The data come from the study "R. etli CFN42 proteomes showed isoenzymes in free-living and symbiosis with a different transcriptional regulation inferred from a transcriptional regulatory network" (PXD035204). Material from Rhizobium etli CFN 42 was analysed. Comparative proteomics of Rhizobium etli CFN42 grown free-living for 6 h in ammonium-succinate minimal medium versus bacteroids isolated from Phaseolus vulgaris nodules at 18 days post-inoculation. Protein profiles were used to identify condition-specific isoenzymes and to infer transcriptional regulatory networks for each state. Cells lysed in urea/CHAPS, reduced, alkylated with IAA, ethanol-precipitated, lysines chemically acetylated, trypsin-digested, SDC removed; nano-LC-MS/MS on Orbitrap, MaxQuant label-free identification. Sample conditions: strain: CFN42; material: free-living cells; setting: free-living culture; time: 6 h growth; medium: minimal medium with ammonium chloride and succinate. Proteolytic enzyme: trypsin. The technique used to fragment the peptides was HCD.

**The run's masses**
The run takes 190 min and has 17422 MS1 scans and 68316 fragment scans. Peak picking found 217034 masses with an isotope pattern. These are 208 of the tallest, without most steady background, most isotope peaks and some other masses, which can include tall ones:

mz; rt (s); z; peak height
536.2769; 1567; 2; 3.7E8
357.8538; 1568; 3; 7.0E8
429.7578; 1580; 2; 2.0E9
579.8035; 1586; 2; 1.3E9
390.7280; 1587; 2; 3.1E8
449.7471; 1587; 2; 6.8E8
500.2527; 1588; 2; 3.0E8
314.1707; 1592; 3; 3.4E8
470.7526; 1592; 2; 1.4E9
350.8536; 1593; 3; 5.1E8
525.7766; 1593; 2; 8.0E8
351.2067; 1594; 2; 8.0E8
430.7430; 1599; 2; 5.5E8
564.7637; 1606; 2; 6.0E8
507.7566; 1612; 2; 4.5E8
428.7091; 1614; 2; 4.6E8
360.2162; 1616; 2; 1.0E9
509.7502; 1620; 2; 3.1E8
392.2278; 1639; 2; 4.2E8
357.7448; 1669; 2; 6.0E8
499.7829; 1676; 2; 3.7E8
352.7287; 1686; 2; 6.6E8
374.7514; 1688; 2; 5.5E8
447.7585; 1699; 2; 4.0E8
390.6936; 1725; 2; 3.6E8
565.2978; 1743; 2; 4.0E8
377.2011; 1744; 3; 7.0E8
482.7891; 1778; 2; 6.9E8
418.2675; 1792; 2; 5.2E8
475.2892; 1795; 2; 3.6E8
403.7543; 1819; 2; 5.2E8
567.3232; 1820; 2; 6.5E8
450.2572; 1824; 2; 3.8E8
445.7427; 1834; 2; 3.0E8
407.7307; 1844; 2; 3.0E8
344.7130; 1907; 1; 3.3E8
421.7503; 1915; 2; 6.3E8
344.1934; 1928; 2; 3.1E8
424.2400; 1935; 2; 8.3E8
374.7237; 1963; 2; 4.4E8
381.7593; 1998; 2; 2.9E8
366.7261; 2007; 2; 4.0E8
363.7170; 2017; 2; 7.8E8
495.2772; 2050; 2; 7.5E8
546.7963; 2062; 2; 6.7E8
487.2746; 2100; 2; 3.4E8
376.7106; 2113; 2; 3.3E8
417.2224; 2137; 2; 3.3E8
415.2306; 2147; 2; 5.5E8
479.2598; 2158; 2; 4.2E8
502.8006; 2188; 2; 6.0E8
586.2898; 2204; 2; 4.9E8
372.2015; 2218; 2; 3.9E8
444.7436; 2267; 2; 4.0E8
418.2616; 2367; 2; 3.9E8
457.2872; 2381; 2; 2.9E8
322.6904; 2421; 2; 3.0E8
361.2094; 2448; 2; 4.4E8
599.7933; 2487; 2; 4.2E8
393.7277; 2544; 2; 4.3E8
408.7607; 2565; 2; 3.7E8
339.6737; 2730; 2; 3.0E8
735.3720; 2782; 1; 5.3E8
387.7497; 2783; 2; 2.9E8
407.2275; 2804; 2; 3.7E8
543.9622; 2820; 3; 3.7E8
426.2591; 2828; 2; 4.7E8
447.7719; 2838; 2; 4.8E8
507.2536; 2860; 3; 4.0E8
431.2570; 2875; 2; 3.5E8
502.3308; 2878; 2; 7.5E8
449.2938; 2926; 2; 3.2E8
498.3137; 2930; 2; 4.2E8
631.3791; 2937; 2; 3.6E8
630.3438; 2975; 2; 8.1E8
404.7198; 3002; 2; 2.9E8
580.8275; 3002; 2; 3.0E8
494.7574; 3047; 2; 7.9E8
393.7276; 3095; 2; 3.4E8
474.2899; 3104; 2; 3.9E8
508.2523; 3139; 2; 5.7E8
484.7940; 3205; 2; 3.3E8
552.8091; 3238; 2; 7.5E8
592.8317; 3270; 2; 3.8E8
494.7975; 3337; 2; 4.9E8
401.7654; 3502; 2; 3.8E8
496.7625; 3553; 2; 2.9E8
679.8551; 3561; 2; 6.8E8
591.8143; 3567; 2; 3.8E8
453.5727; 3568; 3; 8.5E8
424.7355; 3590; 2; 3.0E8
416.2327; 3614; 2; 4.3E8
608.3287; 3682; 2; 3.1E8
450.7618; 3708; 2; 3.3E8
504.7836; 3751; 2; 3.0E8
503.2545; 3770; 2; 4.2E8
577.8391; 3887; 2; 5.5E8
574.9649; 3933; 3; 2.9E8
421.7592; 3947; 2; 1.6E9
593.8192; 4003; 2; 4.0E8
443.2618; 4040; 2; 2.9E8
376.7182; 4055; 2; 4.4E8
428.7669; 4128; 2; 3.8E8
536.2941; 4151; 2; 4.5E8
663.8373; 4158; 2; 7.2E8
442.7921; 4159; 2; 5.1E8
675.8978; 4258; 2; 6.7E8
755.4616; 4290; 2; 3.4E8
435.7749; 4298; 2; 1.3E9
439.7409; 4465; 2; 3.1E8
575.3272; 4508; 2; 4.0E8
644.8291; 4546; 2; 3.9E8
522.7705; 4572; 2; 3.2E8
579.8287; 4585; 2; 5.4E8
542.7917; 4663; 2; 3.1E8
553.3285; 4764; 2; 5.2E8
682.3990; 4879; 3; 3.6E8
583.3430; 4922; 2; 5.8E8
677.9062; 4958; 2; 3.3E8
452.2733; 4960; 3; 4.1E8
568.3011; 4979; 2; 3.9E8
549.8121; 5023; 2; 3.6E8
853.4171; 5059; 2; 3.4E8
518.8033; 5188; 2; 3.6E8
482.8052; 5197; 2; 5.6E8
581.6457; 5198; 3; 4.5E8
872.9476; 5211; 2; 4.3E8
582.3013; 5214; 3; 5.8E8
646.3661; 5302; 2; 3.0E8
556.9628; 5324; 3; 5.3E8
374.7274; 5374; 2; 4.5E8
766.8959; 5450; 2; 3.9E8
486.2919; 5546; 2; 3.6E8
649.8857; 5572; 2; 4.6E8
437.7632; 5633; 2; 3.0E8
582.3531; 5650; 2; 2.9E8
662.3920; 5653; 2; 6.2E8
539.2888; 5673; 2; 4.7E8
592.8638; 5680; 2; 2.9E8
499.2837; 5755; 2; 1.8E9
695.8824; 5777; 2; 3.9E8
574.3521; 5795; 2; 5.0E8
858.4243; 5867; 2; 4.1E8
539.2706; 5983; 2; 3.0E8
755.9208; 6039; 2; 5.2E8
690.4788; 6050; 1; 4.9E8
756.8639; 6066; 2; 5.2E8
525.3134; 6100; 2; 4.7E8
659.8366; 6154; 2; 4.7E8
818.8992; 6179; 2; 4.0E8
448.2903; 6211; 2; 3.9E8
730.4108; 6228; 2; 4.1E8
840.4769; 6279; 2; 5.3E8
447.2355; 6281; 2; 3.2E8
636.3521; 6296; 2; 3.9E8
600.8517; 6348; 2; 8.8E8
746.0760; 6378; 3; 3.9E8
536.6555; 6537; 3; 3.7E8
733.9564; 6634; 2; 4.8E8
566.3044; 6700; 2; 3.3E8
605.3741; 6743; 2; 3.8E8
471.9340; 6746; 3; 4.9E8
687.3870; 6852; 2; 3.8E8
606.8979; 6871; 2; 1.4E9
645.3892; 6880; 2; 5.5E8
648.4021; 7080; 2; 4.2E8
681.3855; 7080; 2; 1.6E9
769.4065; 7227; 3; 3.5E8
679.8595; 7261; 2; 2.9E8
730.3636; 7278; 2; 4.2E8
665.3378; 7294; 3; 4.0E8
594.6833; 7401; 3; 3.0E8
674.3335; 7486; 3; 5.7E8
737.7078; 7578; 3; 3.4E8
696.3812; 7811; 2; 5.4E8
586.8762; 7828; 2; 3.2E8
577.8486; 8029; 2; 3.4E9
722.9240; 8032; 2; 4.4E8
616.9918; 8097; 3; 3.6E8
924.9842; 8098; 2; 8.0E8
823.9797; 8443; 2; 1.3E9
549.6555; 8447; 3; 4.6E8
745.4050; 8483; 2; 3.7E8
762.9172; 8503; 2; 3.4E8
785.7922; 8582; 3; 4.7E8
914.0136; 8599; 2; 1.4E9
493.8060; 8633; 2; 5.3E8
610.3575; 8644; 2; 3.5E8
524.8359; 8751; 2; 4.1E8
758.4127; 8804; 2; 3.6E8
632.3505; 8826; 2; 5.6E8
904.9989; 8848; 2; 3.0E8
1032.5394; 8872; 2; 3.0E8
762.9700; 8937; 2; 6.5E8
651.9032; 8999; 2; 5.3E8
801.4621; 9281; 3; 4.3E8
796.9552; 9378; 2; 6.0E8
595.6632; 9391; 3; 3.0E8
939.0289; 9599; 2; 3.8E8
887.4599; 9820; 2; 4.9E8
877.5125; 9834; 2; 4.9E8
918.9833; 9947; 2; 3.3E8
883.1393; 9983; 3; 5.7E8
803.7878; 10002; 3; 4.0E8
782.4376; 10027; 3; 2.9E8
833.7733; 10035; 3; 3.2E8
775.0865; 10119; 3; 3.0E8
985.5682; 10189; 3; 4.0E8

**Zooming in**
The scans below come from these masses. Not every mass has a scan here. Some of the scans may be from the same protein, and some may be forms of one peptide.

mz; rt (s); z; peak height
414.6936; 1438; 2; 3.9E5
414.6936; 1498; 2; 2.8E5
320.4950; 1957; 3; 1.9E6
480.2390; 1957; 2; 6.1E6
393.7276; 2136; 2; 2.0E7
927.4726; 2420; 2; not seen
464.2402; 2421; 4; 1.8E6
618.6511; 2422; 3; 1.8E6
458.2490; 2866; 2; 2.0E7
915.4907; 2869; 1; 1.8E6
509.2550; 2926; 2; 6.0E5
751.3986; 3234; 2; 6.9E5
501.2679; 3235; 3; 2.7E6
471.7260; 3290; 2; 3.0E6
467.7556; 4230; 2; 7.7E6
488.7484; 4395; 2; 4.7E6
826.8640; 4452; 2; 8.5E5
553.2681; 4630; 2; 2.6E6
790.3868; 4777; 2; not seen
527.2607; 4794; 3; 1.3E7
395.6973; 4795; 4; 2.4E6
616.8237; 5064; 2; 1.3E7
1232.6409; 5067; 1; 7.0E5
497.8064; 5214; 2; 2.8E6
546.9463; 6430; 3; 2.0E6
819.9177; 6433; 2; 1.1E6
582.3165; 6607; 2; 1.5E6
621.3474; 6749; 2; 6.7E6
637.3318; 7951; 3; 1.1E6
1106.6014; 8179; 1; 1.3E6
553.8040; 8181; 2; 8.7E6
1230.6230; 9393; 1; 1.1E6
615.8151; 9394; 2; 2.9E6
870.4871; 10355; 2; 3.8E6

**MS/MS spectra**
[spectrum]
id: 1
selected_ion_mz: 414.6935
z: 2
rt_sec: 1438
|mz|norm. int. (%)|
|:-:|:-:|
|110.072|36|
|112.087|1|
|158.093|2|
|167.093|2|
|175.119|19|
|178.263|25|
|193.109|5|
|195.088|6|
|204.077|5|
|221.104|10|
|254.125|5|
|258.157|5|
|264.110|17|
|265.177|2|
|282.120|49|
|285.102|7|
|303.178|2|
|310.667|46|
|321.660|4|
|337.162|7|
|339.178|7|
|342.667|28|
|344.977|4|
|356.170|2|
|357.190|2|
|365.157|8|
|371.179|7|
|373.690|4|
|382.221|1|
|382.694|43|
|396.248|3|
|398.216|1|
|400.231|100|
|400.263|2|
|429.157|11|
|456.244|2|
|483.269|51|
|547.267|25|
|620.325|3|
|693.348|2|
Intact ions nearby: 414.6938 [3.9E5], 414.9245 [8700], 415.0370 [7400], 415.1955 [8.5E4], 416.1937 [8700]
Best match: SGHM[Oxidation]PGAR
Estimated confidence: 99%
Next best: none in contention
Source protein: 3-mercaptopyruvate sulfurtransferase (sseA, Q2K9B8)
Peak identities: 175.12 = y1, 303.18 = y3, 400.23 = y4, 547.27 = y5, 342.67 = y6^2, 371.18 = y7^2, 282.12 = b3, 429.16 = b4, 158.09 = y1-17, 382.22 = y4-18, 483.27 = y5-64, 620.33 = y6-64, 310.67 = y6-64^2, 339.18 = y7-64^2, 264.11 = b3-18, 365.16 = b4-64, 254.13 = a3, 382.69 = parent-64^2, 167.09 = int(GH-28), 195.09 = int(GH), 285.10 = int(HM[Oxidation]), 110.07 = imm. H, 112.09 = imm. R-17

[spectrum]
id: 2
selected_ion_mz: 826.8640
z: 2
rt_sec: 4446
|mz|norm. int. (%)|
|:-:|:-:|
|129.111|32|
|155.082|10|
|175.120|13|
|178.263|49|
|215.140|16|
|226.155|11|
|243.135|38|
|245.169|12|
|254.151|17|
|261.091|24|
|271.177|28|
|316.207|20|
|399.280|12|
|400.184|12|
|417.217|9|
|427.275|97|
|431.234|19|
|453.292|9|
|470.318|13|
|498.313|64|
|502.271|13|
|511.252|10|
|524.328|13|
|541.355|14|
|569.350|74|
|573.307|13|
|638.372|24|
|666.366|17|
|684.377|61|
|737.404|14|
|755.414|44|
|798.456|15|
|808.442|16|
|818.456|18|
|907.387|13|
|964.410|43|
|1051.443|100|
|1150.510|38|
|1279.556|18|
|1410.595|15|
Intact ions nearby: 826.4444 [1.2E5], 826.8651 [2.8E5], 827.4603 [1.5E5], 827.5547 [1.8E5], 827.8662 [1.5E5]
Best match: IEMEVSGGC[Carbamidomethyl]QC[Carbamidomethyl]GAVR
Estimated confidence: 99%
Next best: none in contention
Source protein: Hypothetical conserved protein (RHE_PE00047, Q2K040)
Peak identities: 175.12 = y1, 907.39 = y8, 964.41 = y9, 1051.44 = y10, 1150.51 = y11, 1279.56 = y12, 1410.60 = y13, 243.14 = b2, 215.14 = a2

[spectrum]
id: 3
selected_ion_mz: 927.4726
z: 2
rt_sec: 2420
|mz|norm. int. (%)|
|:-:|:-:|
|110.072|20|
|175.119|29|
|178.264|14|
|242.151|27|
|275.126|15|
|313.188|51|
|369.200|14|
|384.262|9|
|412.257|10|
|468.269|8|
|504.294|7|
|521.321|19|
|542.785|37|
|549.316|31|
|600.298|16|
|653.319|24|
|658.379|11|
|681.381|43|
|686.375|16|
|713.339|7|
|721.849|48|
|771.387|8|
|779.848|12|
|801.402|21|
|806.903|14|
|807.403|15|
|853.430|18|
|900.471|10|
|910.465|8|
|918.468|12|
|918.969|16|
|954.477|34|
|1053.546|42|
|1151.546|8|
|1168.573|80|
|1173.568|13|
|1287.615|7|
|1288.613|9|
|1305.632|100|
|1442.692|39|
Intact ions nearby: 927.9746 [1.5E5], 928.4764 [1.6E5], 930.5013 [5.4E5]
Best match: LQAVHHDVTGDNVVGHR
Estimated confidence: 99%
Next best: none in contention
Source protein: Probable aminotransferase protein (RHE_CH00224, Q2KDN8)
Peak identities: 175.12 = y1, 369.20 = y3, 468.27 = y4, 681.38 = y6, 853.43 = y8, 954.48 = y9, 1053.55 = y10, 1168.57 = y11, 1305.63 = y12, 653.32 = y12^2, 1442.69 = y13, 721.85 = y13^2, 771.39 = y14^2, 806.90 = y15^2, 242.15 = b2, 313.19 = b3, 412.26 = b4, 549.32 = b5, 686.38 = b6, 801.40 = b7, 900.47 = b8, 1173.57 = b11, 1287.62 = b12, 1151.55 = y11-17, 1288.61 = y12-17, 713.34 = y13-17^2, 384.26 = a4, 521.32 = a5, 658.38 = a6, 918.47 = parent-18^2, 918.97 = parent-17^2, 275.13 = int(HH), 110.07 = imm. H, 807.40 = y15^2 13C

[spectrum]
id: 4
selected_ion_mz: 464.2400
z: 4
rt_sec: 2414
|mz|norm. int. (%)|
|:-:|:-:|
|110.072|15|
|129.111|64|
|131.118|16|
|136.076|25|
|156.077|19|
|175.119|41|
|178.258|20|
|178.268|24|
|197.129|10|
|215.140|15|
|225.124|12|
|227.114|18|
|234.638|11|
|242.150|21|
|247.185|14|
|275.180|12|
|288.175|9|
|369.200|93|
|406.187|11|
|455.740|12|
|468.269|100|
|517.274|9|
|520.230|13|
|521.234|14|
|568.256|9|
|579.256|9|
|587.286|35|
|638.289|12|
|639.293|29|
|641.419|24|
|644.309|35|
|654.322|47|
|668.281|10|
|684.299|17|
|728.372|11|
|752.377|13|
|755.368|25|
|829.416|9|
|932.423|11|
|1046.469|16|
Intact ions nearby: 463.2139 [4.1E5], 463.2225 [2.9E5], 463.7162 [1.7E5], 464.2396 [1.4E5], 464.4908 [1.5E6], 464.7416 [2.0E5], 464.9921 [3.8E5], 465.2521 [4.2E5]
The same neutral mass as scan 3, at another charge and at about the same time. The peaks in common include scan 3's b2, y1, y3 and y4.
Best match: LQAVHHDVTGDNVVGHR
Estimated confidence: 90%
Next best: none in contention
Source protein: Probable aminotransferase protein (RHE_CH00224, Q2KDN8)
Peak identities: 175.12 = y1, 369.20 = y3, 468.27 = y4, 234.64 = y4^2, 242.15 = b2, 587.29 = b11^2, 644.31 = b12^2, 225.12 = b2-17, 110.07 = imm. H

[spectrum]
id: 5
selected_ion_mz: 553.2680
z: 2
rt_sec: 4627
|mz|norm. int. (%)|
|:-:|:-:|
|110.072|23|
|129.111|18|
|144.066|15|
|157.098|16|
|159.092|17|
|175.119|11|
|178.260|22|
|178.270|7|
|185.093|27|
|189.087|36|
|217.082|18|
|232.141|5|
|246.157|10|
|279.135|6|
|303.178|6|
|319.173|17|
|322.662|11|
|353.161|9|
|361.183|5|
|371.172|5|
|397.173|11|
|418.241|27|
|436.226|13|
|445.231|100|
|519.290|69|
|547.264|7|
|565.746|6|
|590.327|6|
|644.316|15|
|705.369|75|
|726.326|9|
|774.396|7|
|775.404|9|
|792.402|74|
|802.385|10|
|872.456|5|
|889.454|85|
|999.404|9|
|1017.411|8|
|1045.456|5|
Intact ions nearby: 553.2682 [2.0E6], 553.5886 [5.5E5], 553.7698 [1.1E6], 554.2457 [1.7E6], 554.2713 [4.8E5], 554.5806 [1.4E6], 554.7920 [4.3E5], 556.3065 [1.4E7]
Best match: DTPSWTVSGR
Estimated confidence: 99%
Next best: none in contention
Source protein: Hypothetical conserved protein (RHE_PE00047, Q2K040)
Peak identities: 175.12 = y1, 232.14 = y2, 319.17 = y3, 418.24 = y4, 519.29 = y5, 705.37 = y6, 792.40 = y7, 889.45 = y8, 445.23 = y8^2, 217.08 = b2, 774.40 = y7-18, 436.23 = y8-18^2, 189.09 = a2, 157.10 = int(PS-28), 185.09 = int(PS), 353.16 = int(PSW-18), 371.17 = int(PSW), 159.09 = imm. W

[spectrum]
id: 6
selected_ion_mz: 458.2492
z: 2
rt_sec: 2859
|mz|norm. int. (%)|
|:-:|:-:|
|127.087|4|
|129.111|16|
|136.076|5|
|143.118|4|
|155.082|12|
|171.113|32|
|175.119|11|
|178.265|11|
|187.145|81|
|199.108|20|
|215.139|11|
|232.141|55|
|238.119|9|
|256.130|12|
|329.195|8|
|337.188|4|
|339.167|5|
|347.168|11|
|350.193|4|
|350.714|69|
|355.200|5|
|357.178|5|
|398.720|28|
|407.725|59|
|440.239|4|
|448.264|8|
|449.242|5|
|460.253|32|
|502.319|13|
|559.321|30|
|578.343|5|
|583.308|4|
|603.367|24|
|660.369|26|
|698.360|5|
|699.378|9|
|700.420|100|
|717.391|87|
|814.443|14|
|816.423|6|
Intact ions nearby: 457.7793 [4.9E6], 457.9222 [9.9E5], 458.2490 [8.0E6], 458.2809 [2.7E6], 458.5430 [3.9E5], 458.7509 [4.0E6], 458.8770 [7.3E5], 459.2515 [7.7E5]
Best match: TPGTVLDGR
Estimated confidence: 99%
Next best: none in contention
Source protein: Cytidylate kinase (cmk, Q2KE12)
Peak identities: 175.12 = y1, 232.14 = y2, 347.17 = y3, 460.25 = y4, 559.32 = y5, 660.37 = y6, 717.39 = y7, 814.44 = y8, 407.73 = y8^2, 199.11 = b2, 256.13 = b3, 357.18 = b4, 699.38 = y7-18, 350.19 = y7-18^2, 398.72 = y8-18^2, 238.12 = b3-18, 339.17 = b4-18, 171.11 = a2, 449.24 = parent-18^2, 127.09 = int(PG-28), 155.08 = int(PG), 355.20 = int(PGTV), 583.31 = int(PGTVLD)

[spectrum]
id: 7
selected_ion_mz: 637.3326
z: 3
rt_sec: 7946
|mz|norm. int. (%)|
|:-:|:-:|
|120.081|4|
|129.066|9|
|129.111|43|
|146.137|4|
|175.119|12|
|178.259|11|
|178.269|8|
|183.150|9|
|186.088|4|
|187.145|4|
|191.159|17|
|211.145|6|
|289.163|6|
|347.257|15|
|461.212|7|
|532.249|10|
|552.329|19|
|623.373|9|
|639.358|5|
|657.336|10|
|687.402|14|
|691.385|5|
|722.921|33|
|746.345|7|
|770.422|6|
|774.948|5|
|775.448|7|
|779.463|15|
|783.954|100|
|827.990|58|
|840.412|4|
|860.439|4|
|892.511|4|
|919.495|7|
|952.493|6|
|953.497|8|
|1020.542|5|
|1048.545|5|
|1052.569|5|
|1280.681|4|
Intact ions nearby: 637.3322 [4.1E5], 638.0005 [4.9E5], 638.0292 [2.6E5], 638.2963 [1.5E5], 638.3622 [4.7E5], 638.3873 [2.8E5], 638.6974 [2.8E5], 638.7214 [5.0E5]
Best match: TIMLHGGEIVLDVAGDNR
Estimated confidence: 85%
Next best: none in contention
Source protein: ABC transporter, ATP-binding protein (RHE_CH03927, Q2K3B4)
Peak identities: 175.12 = y1, 289.16 = y2, 461.21 = y4, 532.25 = y5, 746.35 = y7, 952.49 = b9, 187.15 = a2

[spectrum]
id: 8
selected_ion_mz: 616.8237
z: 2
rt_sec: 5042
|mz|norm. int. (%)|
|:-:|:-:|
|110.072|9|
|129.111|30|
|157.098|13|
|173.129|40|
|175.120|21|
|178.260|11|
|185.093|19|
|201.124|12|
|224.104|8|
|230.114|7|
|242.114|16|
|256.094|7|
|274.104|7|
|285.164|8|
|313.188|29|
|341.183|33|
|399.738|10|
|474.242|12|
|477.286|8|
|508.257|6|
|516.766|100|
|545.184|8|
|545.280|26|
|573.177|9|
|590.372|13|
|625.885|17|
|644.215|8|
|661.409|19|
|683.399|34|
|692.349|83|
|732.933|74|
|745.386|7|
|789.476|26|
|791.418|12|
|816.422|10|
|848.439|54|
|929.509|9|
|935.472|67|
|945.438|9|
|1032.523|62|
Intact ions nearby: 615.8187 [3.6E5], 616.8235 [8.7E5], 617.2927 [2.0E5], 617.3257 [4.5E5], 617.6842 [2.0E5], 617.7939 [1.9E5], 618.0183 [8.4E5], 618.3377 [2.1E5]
Best match: SLPSGVFANQGR
Estimated confidence: 99%
Next best: none in contention
Source protein: 3-mercaptopyruvate sulfurtransferase (sseA, Q2K9B8)
Peak identities: 175.12 = y1, 474.24 = y4, 545.28 = y5, 692.35 = y6, 791.42 = y7, 848.44 = y8, 935.47 = y9, 1032.52 = y10, 516.77 = y10^2, 201.12 = b2, 508.26 = y10-17^2, 173.13 = a2, 157.10 = int(GV), 185.09 = int(PS), 224.10 = int(PSG-18), 242.11 = int(PSG), 341.18 = int(PSGV)

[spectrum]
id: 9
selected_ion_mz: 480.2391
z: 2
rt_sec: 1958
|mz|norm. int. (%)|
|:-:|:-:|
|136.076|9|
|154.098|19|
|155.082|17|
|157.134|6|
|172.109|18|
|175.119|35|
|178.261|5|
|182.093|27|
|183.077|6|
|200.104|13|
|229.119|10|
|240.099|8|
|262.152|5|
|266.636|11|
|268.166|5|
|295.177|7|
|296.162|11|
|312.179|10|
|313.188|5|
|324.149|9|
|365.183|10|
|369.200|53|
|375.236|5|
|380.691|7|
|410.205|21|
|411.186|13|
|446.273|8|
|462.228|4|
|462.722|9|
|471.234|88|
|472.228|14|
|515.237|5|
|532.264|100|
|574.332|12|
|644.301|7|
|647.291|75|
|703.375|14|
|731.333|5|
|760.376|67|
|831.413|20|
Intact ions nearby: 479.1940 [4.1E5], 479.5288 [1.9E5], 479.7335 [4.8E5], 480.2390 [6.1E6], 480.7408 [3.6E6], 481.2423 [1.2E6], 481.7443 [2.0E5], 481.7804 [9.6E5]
Best match: QALDYGHR
Estimated confidence: 99%
Next best: none in contention
Source protein: ABC transporter, ATP-binding protein (RHE_CH03927, Q2K3B4)
Peak identities: 175.12 = y1, 312.18 = y2, 369.20 = y3, 532.26 = y4, 266.64 = y4^2, 647.29 = y5, 324.15 = y5^2, 760.38 = y6, 380.69 = y6^2, 831.41 = y7, 200.10 = b2, 313.19 = b3, 515.24 = y4-17, 182.09 = b2-18, 183.08 = b2-17, 295.18 = b3-18, 296.16 = b3-17, 410.21 = b4-18, 411.19 = b4-17, 172.11 = a2, 471.23 = parent-18^2, 229.12 = int(LD), 136.08 = imm. Y

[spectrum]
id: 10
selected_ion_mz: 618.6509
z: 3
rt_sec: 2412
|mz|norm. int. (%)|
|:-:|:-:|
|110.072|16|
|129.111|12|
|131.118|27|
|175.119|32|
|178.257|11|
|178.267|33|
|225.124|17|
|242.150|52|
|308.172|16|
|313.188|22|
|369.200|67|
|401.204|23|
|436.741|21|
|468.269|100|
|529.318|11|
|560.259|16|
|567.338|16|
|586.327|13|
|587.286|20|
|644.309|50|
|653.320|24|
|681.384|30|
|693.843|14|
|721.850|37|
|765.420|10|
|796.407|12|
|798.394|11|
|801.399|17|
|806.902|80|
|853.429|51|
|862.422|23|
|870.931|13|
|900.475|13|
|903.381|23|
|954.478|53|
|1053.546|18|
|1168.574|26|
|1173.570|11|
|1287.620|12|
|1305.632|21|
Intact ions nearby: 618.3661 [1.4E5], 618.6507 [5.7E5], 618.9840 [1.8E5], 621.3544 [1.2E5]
The same neutral mass as scan 4, at another charge and at about the same time. The peaks in common include scan 4's b2, b11^2, b12^2, y1, y3 and y4.
Best match: LQAVHHDVTGDNVVGHR
Estimated confidence: 99%
Next best: none in contention
Source protein: Probable aminotransferase protein (RHE_CH00224, Q2KDN8)
Peak identities: 175.12 = y1, 369.20 = y3, 468.27 = y4, 567.34 = y5, 681.38 = y6, 796.41 = y7, 853.43 = y8, 954.48 = y9, 1053.55 = y10, 1168.57 = y11, 1305.63 = y12, 653.32 = y12^2, 721.85 = y13^2, 806.90 = y15^2, 870.93 = y16^2, 242.15 = b2, 313.19 = b3, 801.40 = b7, 401.20 = b7^2, 900.48 = b8, 1173.57 = b11, 587.29 = b11^2, 1287.62 = b12, 644.31 = b12^2, 693.84 = b13^2, 798.39 = y15-17^2, 862.42 = y16-17^2, 225.12 = b2-17, 308.17 = int(AVH), 110.07 = imm. H

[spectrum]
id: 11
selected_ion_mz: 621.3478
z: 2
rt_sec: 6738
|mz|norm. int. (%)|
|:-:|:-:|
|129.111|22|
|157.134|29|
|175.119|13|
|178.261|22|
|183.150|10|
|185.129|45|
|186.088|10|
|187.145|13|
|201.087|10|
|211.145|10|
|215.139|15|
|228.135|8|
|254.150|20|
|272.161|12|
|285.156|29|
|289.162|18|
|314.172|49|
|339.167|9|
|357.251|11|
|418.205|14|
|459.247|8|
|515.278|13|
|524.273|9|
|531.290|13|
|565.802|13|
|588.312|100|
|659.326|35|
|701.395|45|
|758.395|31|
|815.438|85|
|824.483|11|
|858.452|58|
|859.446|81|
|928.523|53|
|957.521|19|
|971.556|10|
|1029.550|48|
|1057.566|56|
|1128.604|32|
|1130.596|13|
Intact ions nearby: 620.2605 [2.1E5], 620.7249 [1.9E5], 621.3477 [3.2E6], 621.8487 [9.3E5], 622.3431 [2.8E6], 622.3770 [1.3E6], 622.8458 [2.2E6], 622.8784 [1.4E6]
Best match: IAELNLGLENR
Estimated confidence: 99%
Next best: none in contention
Source protein: ABC transporter, ATP-binding protein (RHE_CH03927, Q2K3B4)
Peak identities: 175.12 = y1, 289.16 = y2, 418.21 = y3, 531.29 = y4, 588.31 = y5, 701.40 = y6, 815.44 = y7, 928.52 = y8, 1057.57 = y9, 1128.60 = y10, 185.13 = b2, 314.17 = b3, 824.48 = b8, 524.27 = b5-17, 157.13 = a2, 201.09 = int(AE), 228.14 = int(LN), 285.16 = int(NLG)

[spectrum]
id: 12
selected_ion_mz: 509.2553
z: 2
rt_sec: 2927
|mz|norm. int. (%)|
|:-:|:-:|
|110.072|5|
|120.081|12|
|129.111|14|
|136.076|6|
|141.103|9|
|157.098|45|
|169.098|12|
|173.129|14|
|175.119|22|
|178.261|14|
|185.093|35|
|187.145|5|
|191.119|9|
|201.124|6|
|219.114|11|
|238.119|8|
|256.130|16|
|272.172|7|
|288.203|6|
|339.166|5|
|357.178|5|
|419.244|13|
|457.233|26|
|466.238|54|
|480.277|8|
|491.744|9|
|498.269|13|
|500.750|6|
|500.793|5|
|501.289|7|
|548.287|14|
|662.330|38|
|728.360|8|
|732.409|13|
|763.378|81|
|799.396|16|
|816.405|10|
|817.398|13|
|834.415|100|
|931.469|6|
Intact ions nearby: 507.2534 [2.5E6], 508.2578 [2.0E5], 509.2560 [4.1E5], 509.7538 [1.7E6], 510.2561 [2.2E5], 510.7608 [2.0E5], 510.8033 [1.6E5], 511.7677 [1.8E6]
Best match: FAATEPEPR
Estimated confidence: 90%
Next best: none in contention
Source protein: 3-mercaptopyruvate sulfurtransferase (sseA, Q2K9B8)
Peak identities: 175.12 = y1, 272.17 = y2, 498.27 = y4, 728.36 = y6, 799.40 = y7, 219.11 = b2, 191.12 = a2, 120.08 = imm. F
Apparently also in the isolation window: SPATNEMLR [z=2] - 185.09 = b2, 256.13 = b3, 288.20 = y2, 357.18 = b4, 419.24 = y3, 548.29 = y4, 662.33 = y5, 763.38 = y6, 834.42 = y7, 931.47 = y8

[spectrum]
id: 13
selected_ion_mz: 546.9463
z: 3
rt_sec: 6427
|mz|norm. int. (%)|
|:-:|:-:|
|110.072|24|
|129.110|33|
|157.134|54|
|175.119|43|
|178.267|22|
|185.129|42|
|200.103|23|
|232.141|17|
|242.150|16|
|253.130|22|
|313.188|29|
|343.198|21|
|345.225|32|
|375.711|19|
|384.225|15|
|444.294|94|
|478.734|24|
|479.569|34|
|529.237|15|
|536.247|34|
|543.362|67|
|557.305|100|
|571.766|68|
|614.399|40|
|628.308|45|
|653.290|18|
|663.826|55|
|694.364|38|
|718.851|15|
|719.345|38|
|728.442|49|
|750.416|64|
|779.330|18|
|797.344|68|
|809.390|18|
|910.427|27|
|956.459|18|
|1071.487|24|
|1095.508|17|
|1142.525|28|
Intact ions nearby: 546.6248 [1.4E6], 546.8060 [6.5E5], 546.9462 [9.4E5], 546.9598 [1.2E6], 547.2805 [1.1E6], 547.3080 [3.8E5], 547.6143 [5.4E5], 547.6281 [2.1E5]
Best match: LAQALADFDHPGLDR
Estimated confidence: 99%
Next best: none in contention
Source protein: Probable aminotransferase protein (RHE_CH00224, Q2KDN8)
Peak identities: 175.12 = y1, 557.31 = y5, 694.36 = y6, 809.39 = y7, 956.46 = y8, 478.73 = y8^2, 1071.49 = y9, 536.25 = y9^2, 1142.53 = y10, 571.77 = y10^2, 628.31 = y11^2, 663.83 = y12^2, 185.13 = b2, 313.19 = b3, 384.23 = b4, 718.85 = y13-18^2, 719.35 = y13-17^2, 157.13 = a2, 200.10 = int(AQ), 110.07 = imm. H
Apparently also in the isolation window: THGEDLSGLNAVVIGR [z=3] - 232.14 = y2, 345.23 = y3, 444.29 = y4, 543.36 = y5, 614.40 = y6, 653.29 = b6, 728.44 = y7, 797.34 = b8, 910.43 = b9, 1095.51 = b11

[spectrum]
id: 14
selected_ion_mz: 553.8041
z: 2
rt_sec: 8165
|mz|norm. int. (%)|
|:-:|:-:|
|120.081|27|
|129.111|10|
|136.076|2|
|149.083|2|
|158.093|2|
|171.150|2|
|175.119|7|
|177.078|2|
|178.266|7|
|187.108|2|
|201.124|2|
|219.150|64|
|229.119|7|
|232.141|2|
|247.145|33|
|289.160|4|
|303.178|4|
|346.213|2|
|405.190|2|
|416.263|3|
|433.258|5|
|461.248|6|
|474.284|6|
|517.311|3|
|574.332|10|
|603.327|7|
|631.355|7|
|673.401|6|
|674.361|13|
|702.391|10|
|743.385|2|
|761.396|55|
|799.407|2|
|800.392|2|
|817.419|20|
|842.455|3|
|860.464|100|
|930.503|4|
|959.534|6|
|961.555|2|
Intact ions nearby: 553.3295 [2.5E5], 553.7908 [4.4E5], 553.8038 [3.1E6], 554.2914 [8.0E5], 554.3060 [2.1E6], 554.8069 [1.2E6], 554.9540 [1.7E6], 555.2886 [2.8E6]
Best match: FVVSAEWLR
Estimated confidence: 99%
Next best: none in contention
Source protein: 3-mercaptopyruvate sulfurtransferase (sseA, Q2K9B8)
Peak identities: 175.12 = y1, 474.28 = y3, 603.33 = y4, 674.36 = y5, 761.40 = y6, 860.46 = y7, 959.53 = y8, 247.15 = b2, 346.21 = b3, 158.09 = y1-17, 743.39 = y6-18, 842.46 = y7-18, 219.15 = a2, 187.11 = int(VS), 120.08 = imm. F

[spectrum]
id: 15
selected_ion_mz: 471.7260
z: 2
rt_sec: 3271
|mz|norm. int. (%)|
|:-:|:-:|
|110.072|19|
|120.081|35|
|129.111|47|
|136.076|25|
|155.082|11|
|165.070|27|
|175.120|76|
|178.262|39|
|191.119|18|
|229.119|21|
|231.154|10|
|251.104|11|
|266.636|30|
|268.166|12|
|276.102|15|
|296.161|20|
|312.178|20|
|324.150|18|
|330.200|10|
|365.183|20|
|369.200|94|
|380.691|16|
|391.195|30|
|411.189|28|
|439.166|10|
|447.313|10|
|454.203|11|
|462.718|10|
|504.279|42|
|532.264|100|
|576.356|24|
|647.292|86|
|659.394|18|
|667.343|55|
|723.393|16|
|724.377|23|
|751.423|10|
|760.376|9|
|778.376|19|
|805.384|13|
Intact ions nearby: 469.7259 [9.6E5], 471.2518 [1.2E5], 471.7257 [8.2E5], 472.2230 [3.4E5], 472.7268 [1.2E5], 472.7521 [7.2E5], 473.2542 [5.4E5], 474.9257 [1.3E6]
Relative to scan 9, the neutral mass is about 17.03 Da lighter. Recurring here: scan 9's y2, y3, y4, y4^2, y5, y5^2, y6 and y6^2. Moved by the same mass: scan 9's b3 to 296.16.
Best match: [Gln->pyro-Glu]-QALDYGHR
Estimated confidence: 99%
Next best: none in contention
Source protein: ABC transporter, ATP-binding protein (RHE_CH03927, Q2K3B4)
Peak identities: 175.12 = y1, 312.18 = y2, 369.20 = y3, 532.26 = y4, 266.64 = y4^2, 647.29 = y5, 324.15 = y5^2, 760.38 = y6, 380.69 = y6^2, 296.16 = b3, 411.19 = b4, 155.08 = a2, 268.17 = a3, 462.72 = parent-18^2, 229.12 = int(LD), 110.07 = imm. H, 136.08 = imm. Y

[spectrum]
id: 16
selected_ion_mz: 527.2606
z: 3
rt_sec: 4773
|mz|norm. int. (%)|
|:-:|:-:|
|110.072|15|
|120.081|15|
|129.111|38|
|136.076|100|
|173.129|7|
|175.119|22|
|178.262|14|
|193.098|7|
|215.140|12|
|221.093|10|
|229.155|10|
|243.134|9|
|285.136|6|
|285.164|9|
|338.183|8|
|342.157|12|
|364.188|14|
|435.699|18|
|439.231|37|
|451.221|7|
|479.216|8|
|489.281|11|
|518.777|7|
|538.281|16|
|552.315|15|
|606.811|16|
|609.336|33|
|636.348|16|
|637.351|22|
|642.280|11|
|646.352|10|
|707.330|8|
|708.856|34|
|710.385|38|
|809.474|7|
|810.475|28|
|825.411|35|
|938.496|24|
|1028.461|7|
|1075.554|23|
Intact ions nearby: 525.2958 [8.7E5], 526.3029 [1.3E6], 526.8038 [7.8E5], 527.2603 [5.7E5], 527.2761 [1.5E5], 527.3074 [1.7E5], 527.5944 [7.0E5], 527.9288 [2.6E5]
Best match: YGFHHLDTGLTYR
Estimated confidence: 99%
Next best: none in contention
Source protein: Cytidylate kinase (cmk, Q2KE12)
Peak identities: 175.12 = y1, 338.18 = y2, 439.23 = y3, 552.32 = y4, 609.34 = y5, 710.39 = y6, 825.41 = y7, 938.50 = y8, 1075.55 = y9, 538.28 = y9^2, 606.81 = y10^2, 708.86 = y12^2, 221.09 = b2, 642.28 = b5, 435.70 = b7^2, 1028.46 = b9, 193.10 = a2, 215.14 = int(LT), 285.14 = int(FH), 342.16 = int(GFH), 479.22 = int(GFHH), 110.07 = imm. H, 120.08 = imm. F, 136.08 = imm. Y

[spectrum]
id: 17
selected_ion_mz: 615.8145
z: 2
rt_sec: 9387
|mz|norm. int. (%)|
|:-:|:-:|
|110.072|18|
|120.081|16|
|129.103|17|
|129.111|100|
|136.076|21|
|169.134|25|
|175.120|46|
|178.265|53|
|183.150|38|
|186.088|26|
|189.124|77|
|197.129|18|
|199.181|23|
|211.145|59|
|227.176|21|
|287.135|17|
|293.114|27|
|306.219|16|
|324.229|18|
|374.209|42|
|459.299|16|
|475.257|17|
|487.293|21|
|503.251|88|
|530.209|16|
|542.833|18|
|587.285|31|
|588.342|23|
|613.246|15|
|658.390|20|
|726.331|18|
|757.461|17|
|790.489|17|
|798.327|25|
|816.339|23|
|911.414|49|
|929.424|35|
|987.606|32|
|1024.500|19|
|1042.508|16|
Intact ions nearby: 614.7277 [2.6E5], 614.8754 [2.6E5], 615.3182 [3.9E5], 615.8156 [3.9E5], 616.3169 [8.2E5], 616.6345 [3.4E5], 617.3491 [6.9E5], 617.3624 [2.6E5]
Best match: GQTLDDDALLIG
Estimated confidence: 85%
Next best: none in contention
Source protein: ABC transporter, ATP-binding protein (RHE_CH03927, Q2K3B4)
Peak identities: 189.12 = y2, 186.09 = b2, 287.14 = b3, 816.34 = b8, 929.42 = b9, 1042.51 = b10, 613.25 = b6-17, 798.33 = b8-18, 911.41 = b9-18, 1024.50 = b10-18

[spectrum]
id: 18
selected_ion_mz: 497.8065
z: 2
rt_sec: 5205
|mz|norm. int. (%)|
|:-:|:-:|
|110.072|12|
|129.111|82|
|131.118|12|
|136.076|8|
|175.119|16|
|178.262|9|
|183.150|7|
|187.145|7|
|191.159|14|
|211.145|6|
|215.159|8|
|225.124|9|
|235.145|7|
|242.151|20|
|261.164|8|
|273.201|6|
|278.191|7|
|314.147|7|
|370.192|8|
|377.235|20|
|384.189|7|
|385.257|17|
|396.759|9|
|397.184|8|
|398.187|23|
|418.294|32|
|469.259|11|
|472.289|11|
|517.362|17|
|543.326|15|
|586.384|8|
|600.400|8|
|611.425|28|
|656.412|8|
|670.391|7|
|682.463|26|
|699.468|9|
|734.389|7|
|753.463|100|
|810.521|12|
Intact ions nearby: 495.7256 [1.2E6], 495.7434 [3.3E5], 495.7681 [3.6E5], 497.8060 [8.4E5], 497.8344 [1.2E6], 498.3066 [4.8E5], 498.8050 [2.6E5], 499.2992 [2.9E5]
Best match: IQPLAPSLR
Estimated confidence: 98%
Next best: none in contention
Source protein: Probable aminotransferase protein (RHE_CH00224, Q2KDN8)
Peak identities: 175.12 = y1, 472.29 = y4, 543.33 = y5, 656.41 = y6, 753.46 = y7, 377.24 = y7^2, 242.15 = b2, 225.12 = b2-17
Apparently also in the isolation window: ANQAILPLR [z=2] - 314.15 = b3, 385.26 = y3, 611.43 = y5, 682.46 = y6, 810.52 = y7

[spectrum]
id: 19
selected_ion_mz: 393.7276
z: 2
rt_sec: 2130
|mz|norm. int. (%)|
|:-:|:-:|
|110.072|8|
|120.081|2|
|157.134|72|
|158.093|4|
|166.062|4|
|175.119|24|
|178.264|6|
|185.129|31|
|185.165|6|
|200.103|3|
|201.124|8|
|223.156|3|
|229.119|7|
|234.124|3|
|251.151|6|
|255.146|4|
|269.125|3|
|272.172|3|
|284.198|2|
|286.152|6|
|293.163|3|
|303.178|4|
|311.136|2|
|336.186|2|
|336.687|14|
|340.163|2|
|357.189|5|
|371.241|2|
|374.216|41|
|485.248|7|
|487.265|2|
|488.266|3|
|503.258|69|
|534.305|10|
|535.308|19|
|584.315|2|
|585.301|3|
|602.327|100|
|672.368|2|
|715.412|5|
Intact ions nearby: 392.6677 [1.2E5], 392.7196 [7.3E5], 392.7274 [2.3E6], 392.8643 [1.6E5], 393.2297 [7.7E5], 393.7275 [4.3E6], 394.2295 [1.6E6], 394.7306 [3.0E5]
Best match: ALVEAQR
Estimated confidence: 99%
Next best: none in contention
Source protein: Cytidylate kinase (cmk, Q2KE12)
Peak identities: 175.12 = y1, 303.18 = y2, 374.22 = y3, 503.26 = y4, 602.33 = y5, 715.41 = y6, 185.13 = b2, 284.20 = b3, 158.09 = y1-17, 286.15 = y2-17, 357.19 = y3-17, 485.25 = y4-18, 584.32 = y5-18, 585.30 = y5-17, 157.13 = a2, 200.10 = int(AQ), 201.12 = int(VE-28), 229.12 = int(VE)

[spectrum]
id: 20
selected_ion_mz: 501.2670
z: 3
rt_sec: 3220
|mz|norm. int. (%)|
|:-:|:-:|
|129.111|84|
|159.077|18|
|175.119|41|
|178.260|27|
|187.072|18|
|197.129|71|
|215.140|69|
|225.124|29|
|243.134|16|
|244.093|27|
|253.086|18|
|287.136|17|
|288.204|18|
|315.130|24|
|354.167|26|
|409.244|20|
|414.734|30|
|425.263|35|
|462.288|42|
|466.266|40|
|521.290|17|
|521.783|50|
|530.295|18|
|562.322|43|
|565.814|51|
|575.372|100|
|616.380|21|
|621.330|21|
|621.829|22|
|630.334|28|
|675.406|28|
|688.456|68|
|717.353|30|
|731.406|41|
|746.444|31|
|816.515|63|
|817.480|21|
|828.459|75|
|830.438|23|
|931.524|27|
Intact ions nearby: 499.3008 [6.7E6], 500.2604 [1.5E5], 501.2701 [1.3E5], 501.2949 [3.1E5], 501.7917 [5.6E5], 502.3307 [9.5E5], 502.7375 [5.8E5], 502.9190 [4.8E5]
Best match: ELEAQNAALHHLR
Estimated confidence: 99%
Next best: none in contention
Source protein: Probable aminotransferase protein (RHE_CH00224, Q2KDN8)
Peak identities: 175.12 = y1, 288.20 = y2, 425.26 = y3, 562.32 = y4, 675.41 = y5, 746.44 = y6, 817.48 = y7, 409.24 = y7^2, 931.52 = y8, 466.27 = y8^2, 530.30 = y9^2, 565.81 = y10^2, 630.33 = y11^2, 243.13 = b2, 521.78 = y9-17^2, 621.33 = y11-18^2, 225.12 = b2-18, 354.17 = b3-18, 215.14 = a2, 621.83 = y11-18^2 13C

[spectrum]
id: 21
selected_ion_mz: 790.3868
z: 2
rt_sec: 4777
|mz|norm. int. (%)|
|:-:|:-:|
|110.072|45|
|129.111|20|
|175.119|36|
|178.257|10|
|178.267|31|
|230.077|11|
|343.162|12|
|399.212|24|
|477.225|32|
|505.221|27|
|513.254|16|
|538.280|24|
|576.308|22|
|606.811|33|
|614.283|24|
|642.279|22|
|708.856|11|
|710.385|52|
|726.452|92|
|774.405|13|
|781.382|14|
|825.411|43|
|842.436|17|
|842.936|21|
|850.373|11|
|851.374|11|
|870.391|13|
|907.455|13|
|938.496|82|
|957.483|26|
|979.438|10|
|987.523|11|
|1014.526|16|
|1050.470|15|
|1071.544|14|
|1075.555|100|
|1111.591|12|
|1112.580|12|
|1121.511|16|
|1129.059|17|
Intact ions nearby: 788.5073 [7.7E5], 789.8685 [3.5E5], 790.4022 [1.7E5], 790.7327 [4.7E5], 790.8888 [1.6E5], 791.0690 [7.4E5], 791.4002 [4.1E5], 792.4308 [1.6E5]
The same neutral mass as scan 16, in a different charge state and at about the same time. Recurring here: that scan's y1, y6, y7, y8, y9, y9^2, y10^2 and y12^2.
Best match: YGFHHLDTGLTYR
Estimated confidence: 99%
Next best: none in contention
Source protein: Cytidylate kinase (cmk, Q2KE12)
Peak identities: 175.12 = y1, 710.39 = y6, 825.41 = y7, 938.50 = y8, 1075.56 = y9, 538.28 = y9^2, 606.81 = y10^2, 708.86 = y12^2, 505.22 = b4, 642.28 = b5, 870.39 = b7, 477.23 = a4, 614.28 = a5, 781.38 = parent-18^2, 110.07 = imm. H

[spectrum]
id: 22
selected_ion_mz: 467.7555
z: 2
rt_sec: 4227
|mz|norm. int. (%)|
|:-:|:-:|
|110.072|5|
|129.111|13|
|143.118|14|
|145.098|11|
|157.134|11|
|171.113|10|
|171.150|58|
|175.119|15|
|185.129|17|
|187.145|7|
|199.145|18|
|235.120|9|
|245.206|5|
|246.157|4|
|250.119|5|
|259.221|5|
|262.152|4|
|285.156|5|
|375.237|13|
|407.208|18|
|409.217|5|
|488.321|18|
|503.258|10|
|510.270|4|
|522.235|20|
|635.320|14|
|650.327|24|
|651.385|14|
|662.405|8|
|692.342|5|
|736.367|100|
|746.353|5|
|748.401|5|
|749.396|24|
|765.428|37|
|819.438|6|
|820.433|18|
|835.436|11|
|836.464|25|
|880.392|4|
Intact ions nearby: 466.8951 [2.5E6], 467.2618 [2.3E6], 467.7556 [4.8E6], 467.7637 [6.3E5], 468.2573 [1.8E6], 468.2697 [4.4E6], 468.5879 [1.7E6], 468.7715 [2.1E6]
Best match: VVTLDTMR
Estimated confidence: 99%
Next best: none in contention
Source protein: 3-mercaptopyruvate sulfurtransferase (sseA, Q2K9B8)
Peak identities: 175.12 = y1, 407.21 = y3, 522.24 = y4, 635.32 = y5, 736.37 = y6, 835.44 = y7, 199.15 = b2, 409.22 = y7-18^2, 171.15 = a2
Apparently also in the isolation window: VANYLISR [z=2] - 171.11 = b2, 262.15 = y2, 285.16 = b3, 375.24 = y3, 488.32 = y4, 651.39 = y5, 765.43 = y6, 836.46 = y7

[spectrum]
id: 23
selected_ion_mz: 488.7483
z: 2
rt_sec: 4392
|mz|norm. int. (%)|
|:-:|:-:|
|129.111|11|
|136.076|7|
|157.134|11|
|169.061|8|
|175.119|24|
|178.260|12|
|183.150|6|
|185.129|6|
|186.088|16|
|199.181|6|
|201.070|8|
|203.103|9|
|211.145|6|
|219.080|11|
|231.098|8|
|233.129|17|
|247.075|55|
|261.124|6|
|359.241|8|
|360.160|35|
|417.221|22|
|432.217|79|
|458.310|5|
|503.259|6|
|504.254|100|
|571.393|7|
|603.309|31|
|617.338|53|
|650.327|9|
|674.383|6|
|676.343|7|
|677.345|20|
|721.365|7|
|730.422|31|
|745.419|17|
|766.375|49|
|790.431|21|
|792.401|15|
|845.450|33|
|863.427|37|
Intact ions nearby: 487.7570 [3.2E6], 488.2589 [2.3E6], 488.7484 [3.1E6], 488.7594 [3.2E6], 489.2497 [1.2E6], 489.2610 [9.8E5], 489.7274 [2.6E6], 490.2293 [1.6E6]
Best match: MDLLSGGQR
Estimated confidence: 99%
Next best: none in contention
Source protein: ABC transporter, ATP-binding protein (RHE_CH03927, Q2K3B4)
Peak identities: 175.12 = y1, 417.22 = y4, 504.25 = y5, 617.34 = y6, 730.42 = y7, 845.45 = y8, 247.08 = b2, 360.16 = b3, 219.08 = a2, 186.09 = int(GQ)

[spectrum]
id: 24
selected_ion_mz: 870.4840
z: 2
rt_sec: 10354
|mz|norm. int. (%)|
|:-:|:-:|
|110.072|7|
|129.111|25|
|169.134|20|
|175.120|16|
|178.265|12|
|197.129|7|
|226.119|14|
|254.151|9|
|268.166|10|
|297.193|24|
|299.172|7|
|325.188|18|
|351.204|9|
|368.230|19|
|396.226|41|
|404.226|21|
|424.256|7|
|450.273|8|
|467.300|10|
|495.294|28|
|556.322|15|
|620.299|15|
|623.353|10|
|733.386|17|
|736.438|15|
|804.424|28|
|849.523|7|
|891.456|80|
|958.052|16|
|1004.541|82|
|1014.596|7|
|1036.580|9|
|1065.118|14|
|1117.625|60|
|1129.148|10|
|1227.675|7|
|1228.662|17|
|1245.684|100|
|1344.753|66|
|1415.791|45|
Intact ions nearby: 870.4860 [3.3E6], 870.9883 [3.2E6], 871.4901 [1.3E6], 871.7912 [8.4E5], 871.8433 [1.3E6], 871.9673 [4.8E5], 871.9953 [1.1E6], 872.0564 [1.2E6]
Best match: AGPVAVQLLSAITDSAAR
Estimated confidence: 99%
Next best: none in contention
Source protein: Probable aminotransferase protein (RHE_CH00224, Q2KDN8)
Peak identities: 175.12 = y1, 404.23 = y4, 620.30 = y6, 733.39 = y7, 804.42 = y8, 891.46 = y9, 1004.54 = y10, 1117.63 = y11, 1245.68 = y12, 1344.75 = y13, 1415.79 = y14, 226.12 = b3, 325.19 = b4, 396.23 = b5, 495.29 = b6, 623.35 = b7, 736.44 = b8, 849.52 = b9, 1227.68 = y12-18, 1228.66 = y12-17, 297.19 = a4, 368.23 = a5, 467.30 = a6, 169.13 = int(PV-28), 197.13 = int(PV), 254.15 = int(GPV), 268.17 = int(PVA), 299.17 = int(AVQ)

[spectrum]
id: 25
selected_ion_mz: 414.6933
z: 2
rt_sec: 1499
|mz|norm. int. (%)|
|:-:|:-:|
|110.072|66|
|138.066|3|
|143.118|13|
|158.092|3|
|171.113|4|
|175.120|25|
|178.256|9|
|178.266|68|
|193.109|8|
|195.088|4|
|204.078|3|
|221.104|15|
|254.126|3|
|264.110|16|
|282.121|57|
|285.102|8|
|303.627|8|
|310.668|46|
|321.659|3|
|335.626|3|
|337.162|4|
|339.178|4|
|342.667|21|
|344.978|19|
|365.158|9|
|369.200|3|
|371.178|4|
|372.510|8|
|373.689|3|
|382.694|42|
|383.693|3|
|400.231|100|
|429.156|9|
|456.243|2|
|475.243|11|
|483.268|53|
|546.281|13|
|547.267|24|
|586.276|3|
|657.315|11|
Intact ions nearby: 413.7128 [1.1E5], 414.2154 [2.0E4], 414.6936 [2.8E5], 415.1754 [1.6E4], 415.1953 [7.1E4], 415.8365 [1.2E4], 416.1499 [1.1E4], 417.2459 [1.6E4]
The same precursor as scan 1. Shared peaks include scan 1's b3, b4, y1, y4, y5, y6^2 and y7^2.
Best match: SGHM[Oxidation]PGAR
Estimated confidence: 99%
Next best: none in contention
Source protein: 3-mercaptopyruvate sulfurtransferase (sseA, Q2K9B8)
Peak identities: 175.12 = y1, 400.23 = y4, 547.27 = y5, 342.67 = y6^2, 371.18 = y7^2, 282.12 = b3, 429.16 = b4, 158.09 = y1-17, 483.27 = y5-64, 310.67 = y6-64^2, 339.18 = y7-64^2, 264.11 = b3-18, 365.16 = b4-64, 254.13 = a3, 382.69 = parent-64^2, 195.09 = int(GH), 285.10 = int(HM[Oxidation]), 110.07 = imm. H

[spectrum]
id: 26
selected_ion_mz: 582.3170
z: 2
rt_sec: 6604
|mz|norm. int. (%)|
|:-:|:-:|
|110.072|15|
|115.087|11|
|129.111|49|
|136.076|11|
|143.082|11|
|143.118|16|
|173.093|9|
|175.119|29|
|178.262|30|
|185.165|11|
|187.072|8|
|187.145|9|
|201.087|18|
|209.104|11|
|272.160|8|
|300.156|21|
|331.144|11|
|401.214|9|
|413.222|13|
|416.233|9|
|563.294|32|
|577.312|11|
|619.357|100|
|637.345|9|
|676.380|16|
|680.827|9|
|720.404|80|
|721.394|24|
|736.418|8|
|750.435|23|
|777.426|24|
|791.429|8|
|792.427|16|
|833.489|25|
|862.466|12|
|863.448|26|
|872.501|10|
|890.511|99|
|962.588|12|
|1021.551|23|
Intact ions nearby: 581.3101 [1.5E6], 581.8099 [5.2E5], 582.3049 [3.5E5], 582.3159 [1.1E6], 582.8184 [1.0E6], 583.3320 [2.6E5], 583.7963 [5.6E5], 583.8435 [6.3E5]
Best match: AAMGLTPLAYR
Estimated confidence: 99%
Next best: none in contention
Source protein: Phosphoglycerate mutase protein (gpmB, Q2KBN8)
Peak identities: 175.12 = y1, 619.36 = y5, 720.40 = y6, 833.49 = y7, 890.51 = y8, 1021.55 = y9, 143.08 = b2, 331.14 = b4, 872.50 = y8-18, 115.09 = a2, 272.16 = int(GLT), 136.08 = imm. Y

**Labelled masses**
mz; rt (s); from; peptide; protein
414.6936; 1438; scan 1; SGHM[Oxidation]PGAR; sseA
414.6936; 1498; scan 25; SGHM[Oxidation]PGAR; sseA
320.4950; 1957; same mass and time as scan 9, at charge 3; QALDYGHR; ABC transporter, ATP-binding protein (Q2K3B4)
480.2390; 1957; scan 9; QALDYGHR; ABC transporter, ATP-binding protein (Q2K3B4)
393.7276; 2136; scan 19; ALVEAQR; cmk
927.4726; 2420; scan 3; LQAVHHDVTGDNVVGHR; Probable aminotransferase protein (Q2KDN8)
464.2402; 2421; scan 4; LQAVHHDVTGDNVVGHR; Probable aminotransferase protein (Q2KDN8)
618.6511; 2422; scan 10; LQAVHHDVTGDNVVGHR; Probable aminotransferase protein (Q2KDN8)
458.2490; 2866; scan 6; TPGTVLDGR; cmk
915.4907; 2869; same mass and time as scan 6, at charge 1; TPGTVLDGR; cmk
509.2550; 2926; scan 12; FAATEPEPR; sseA
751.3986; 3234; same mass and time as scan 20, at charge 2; ELEAQNAALHHLR; Probable aminotransferase protein (Q2KDN8)
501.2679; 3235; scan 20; ELEAQNAALHHLR; Probable aminotransferase protein (Q2KDN8)
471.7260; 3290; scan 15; [Gln->pyro-Glu]-QALDYGHR; ABC transporter, ATP-binding protein (Q2K3B4)
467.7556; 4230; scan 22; VVTLDTMR; sseA
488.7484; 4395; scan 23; MDLLSGGQR; ABC transporter, ATP-binding protein (Q2K3B4)
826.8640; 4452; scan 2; IEMEVSGGC[Carbamidomethyl]QC[Carbamidomethyl]GAVR; Hypothetical conserved protein (Q2K040)
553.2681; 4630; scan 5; DTPSWTVSGR; Hypothetical conserved protein (Q2K040)
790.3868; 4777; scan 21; YGFHHLDTGLTYR; cmk
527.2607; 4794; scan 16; YGFHHLDTGLTYR; cmk
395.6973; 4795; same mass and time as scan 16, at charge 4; YGFHHLDTGLTYR; cmk
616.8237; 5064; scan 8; SLPSGVFANQGR; sseA
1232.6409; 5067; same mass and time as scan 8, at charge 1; SLPSGVFANQGR; sseA
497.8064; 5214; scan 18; IQPLAPSLR; Probable aminotransferase protein (Q2KDN8)
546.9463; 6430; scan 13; LAQALADFDHPGLDR; Probable aminotransferase protein (Q2KDN8)
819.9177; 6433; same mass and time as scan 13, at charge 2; LAQALADFDHPGLDR; Probable aminotransferase protein (Q2KDN8)
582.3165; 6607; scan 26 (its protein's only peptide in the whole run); AAMGLTPLAYR; gpmB (rests on one peptide)
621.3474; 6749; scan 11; IAELNLGLENR; ABC transporter, ATP-binding protein (Q2K3B4)
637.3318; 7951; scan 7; TIMLHGGEIVLDVAGDNR; ABC transporter, ATP-binding protein (Q2K3B4)
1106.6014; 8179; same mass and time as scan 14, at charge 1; FVVSAEWLR; sseA
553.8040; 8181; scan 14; FVVSAEWLR; sseA
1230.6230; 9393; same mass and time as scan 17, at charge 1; GQTLDDDALLIG; ABC transporter, ATP-binding protein (Q2K3B4)
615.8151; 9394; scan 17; GQTLDDDALLIG; ABC transporter, ATP-binding protein (Q2K3B4)
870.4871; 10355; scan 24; AGPVAVQLLSAITDSAAR; Probable aminotransferase protein (Q2KDN8)

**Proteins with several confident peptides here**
- Scans 1, 8, 12, 14, 22 and 25: 5 peptides of 3-mercaptopyruvate sulfurtransferase (sseA, Q2K9B8). These scans cover residues 8-16, 156-163, 182-190 and 195-214 of its 289 residues.
- Scans 2 and 5: 2 peptides of Hypothetical conserved protein (RHE_PE00047, Q2K040). These scans cover residues 4-18 and 155-164 of its 166 residues.
- Scans 3, 4, 10, 13, 18, 20 and 24: 5 peptides of Probable aminotransferase protein (RHE_CH00224, Q2KDN8). These scans cover residues 69-81, 145-159, 168-185 and 199-224 of its 975 residues.
- Scans 6, 16, 19 and 21: 3 peptides of Cytidylate kinase (cmk, Q2KE12). These scans cover residues 72-84, 141-147 and 153-161 of its 258 residues.
- Scans 7, 9, 11, 15, 17 and 23: 5 peptides of ABC transporter, ATP-binding protein (RHE_CH03927, Q2K3B4). These scans cover residues 131-141, 146-154, 211-236 and 253-264 of its 264 residues.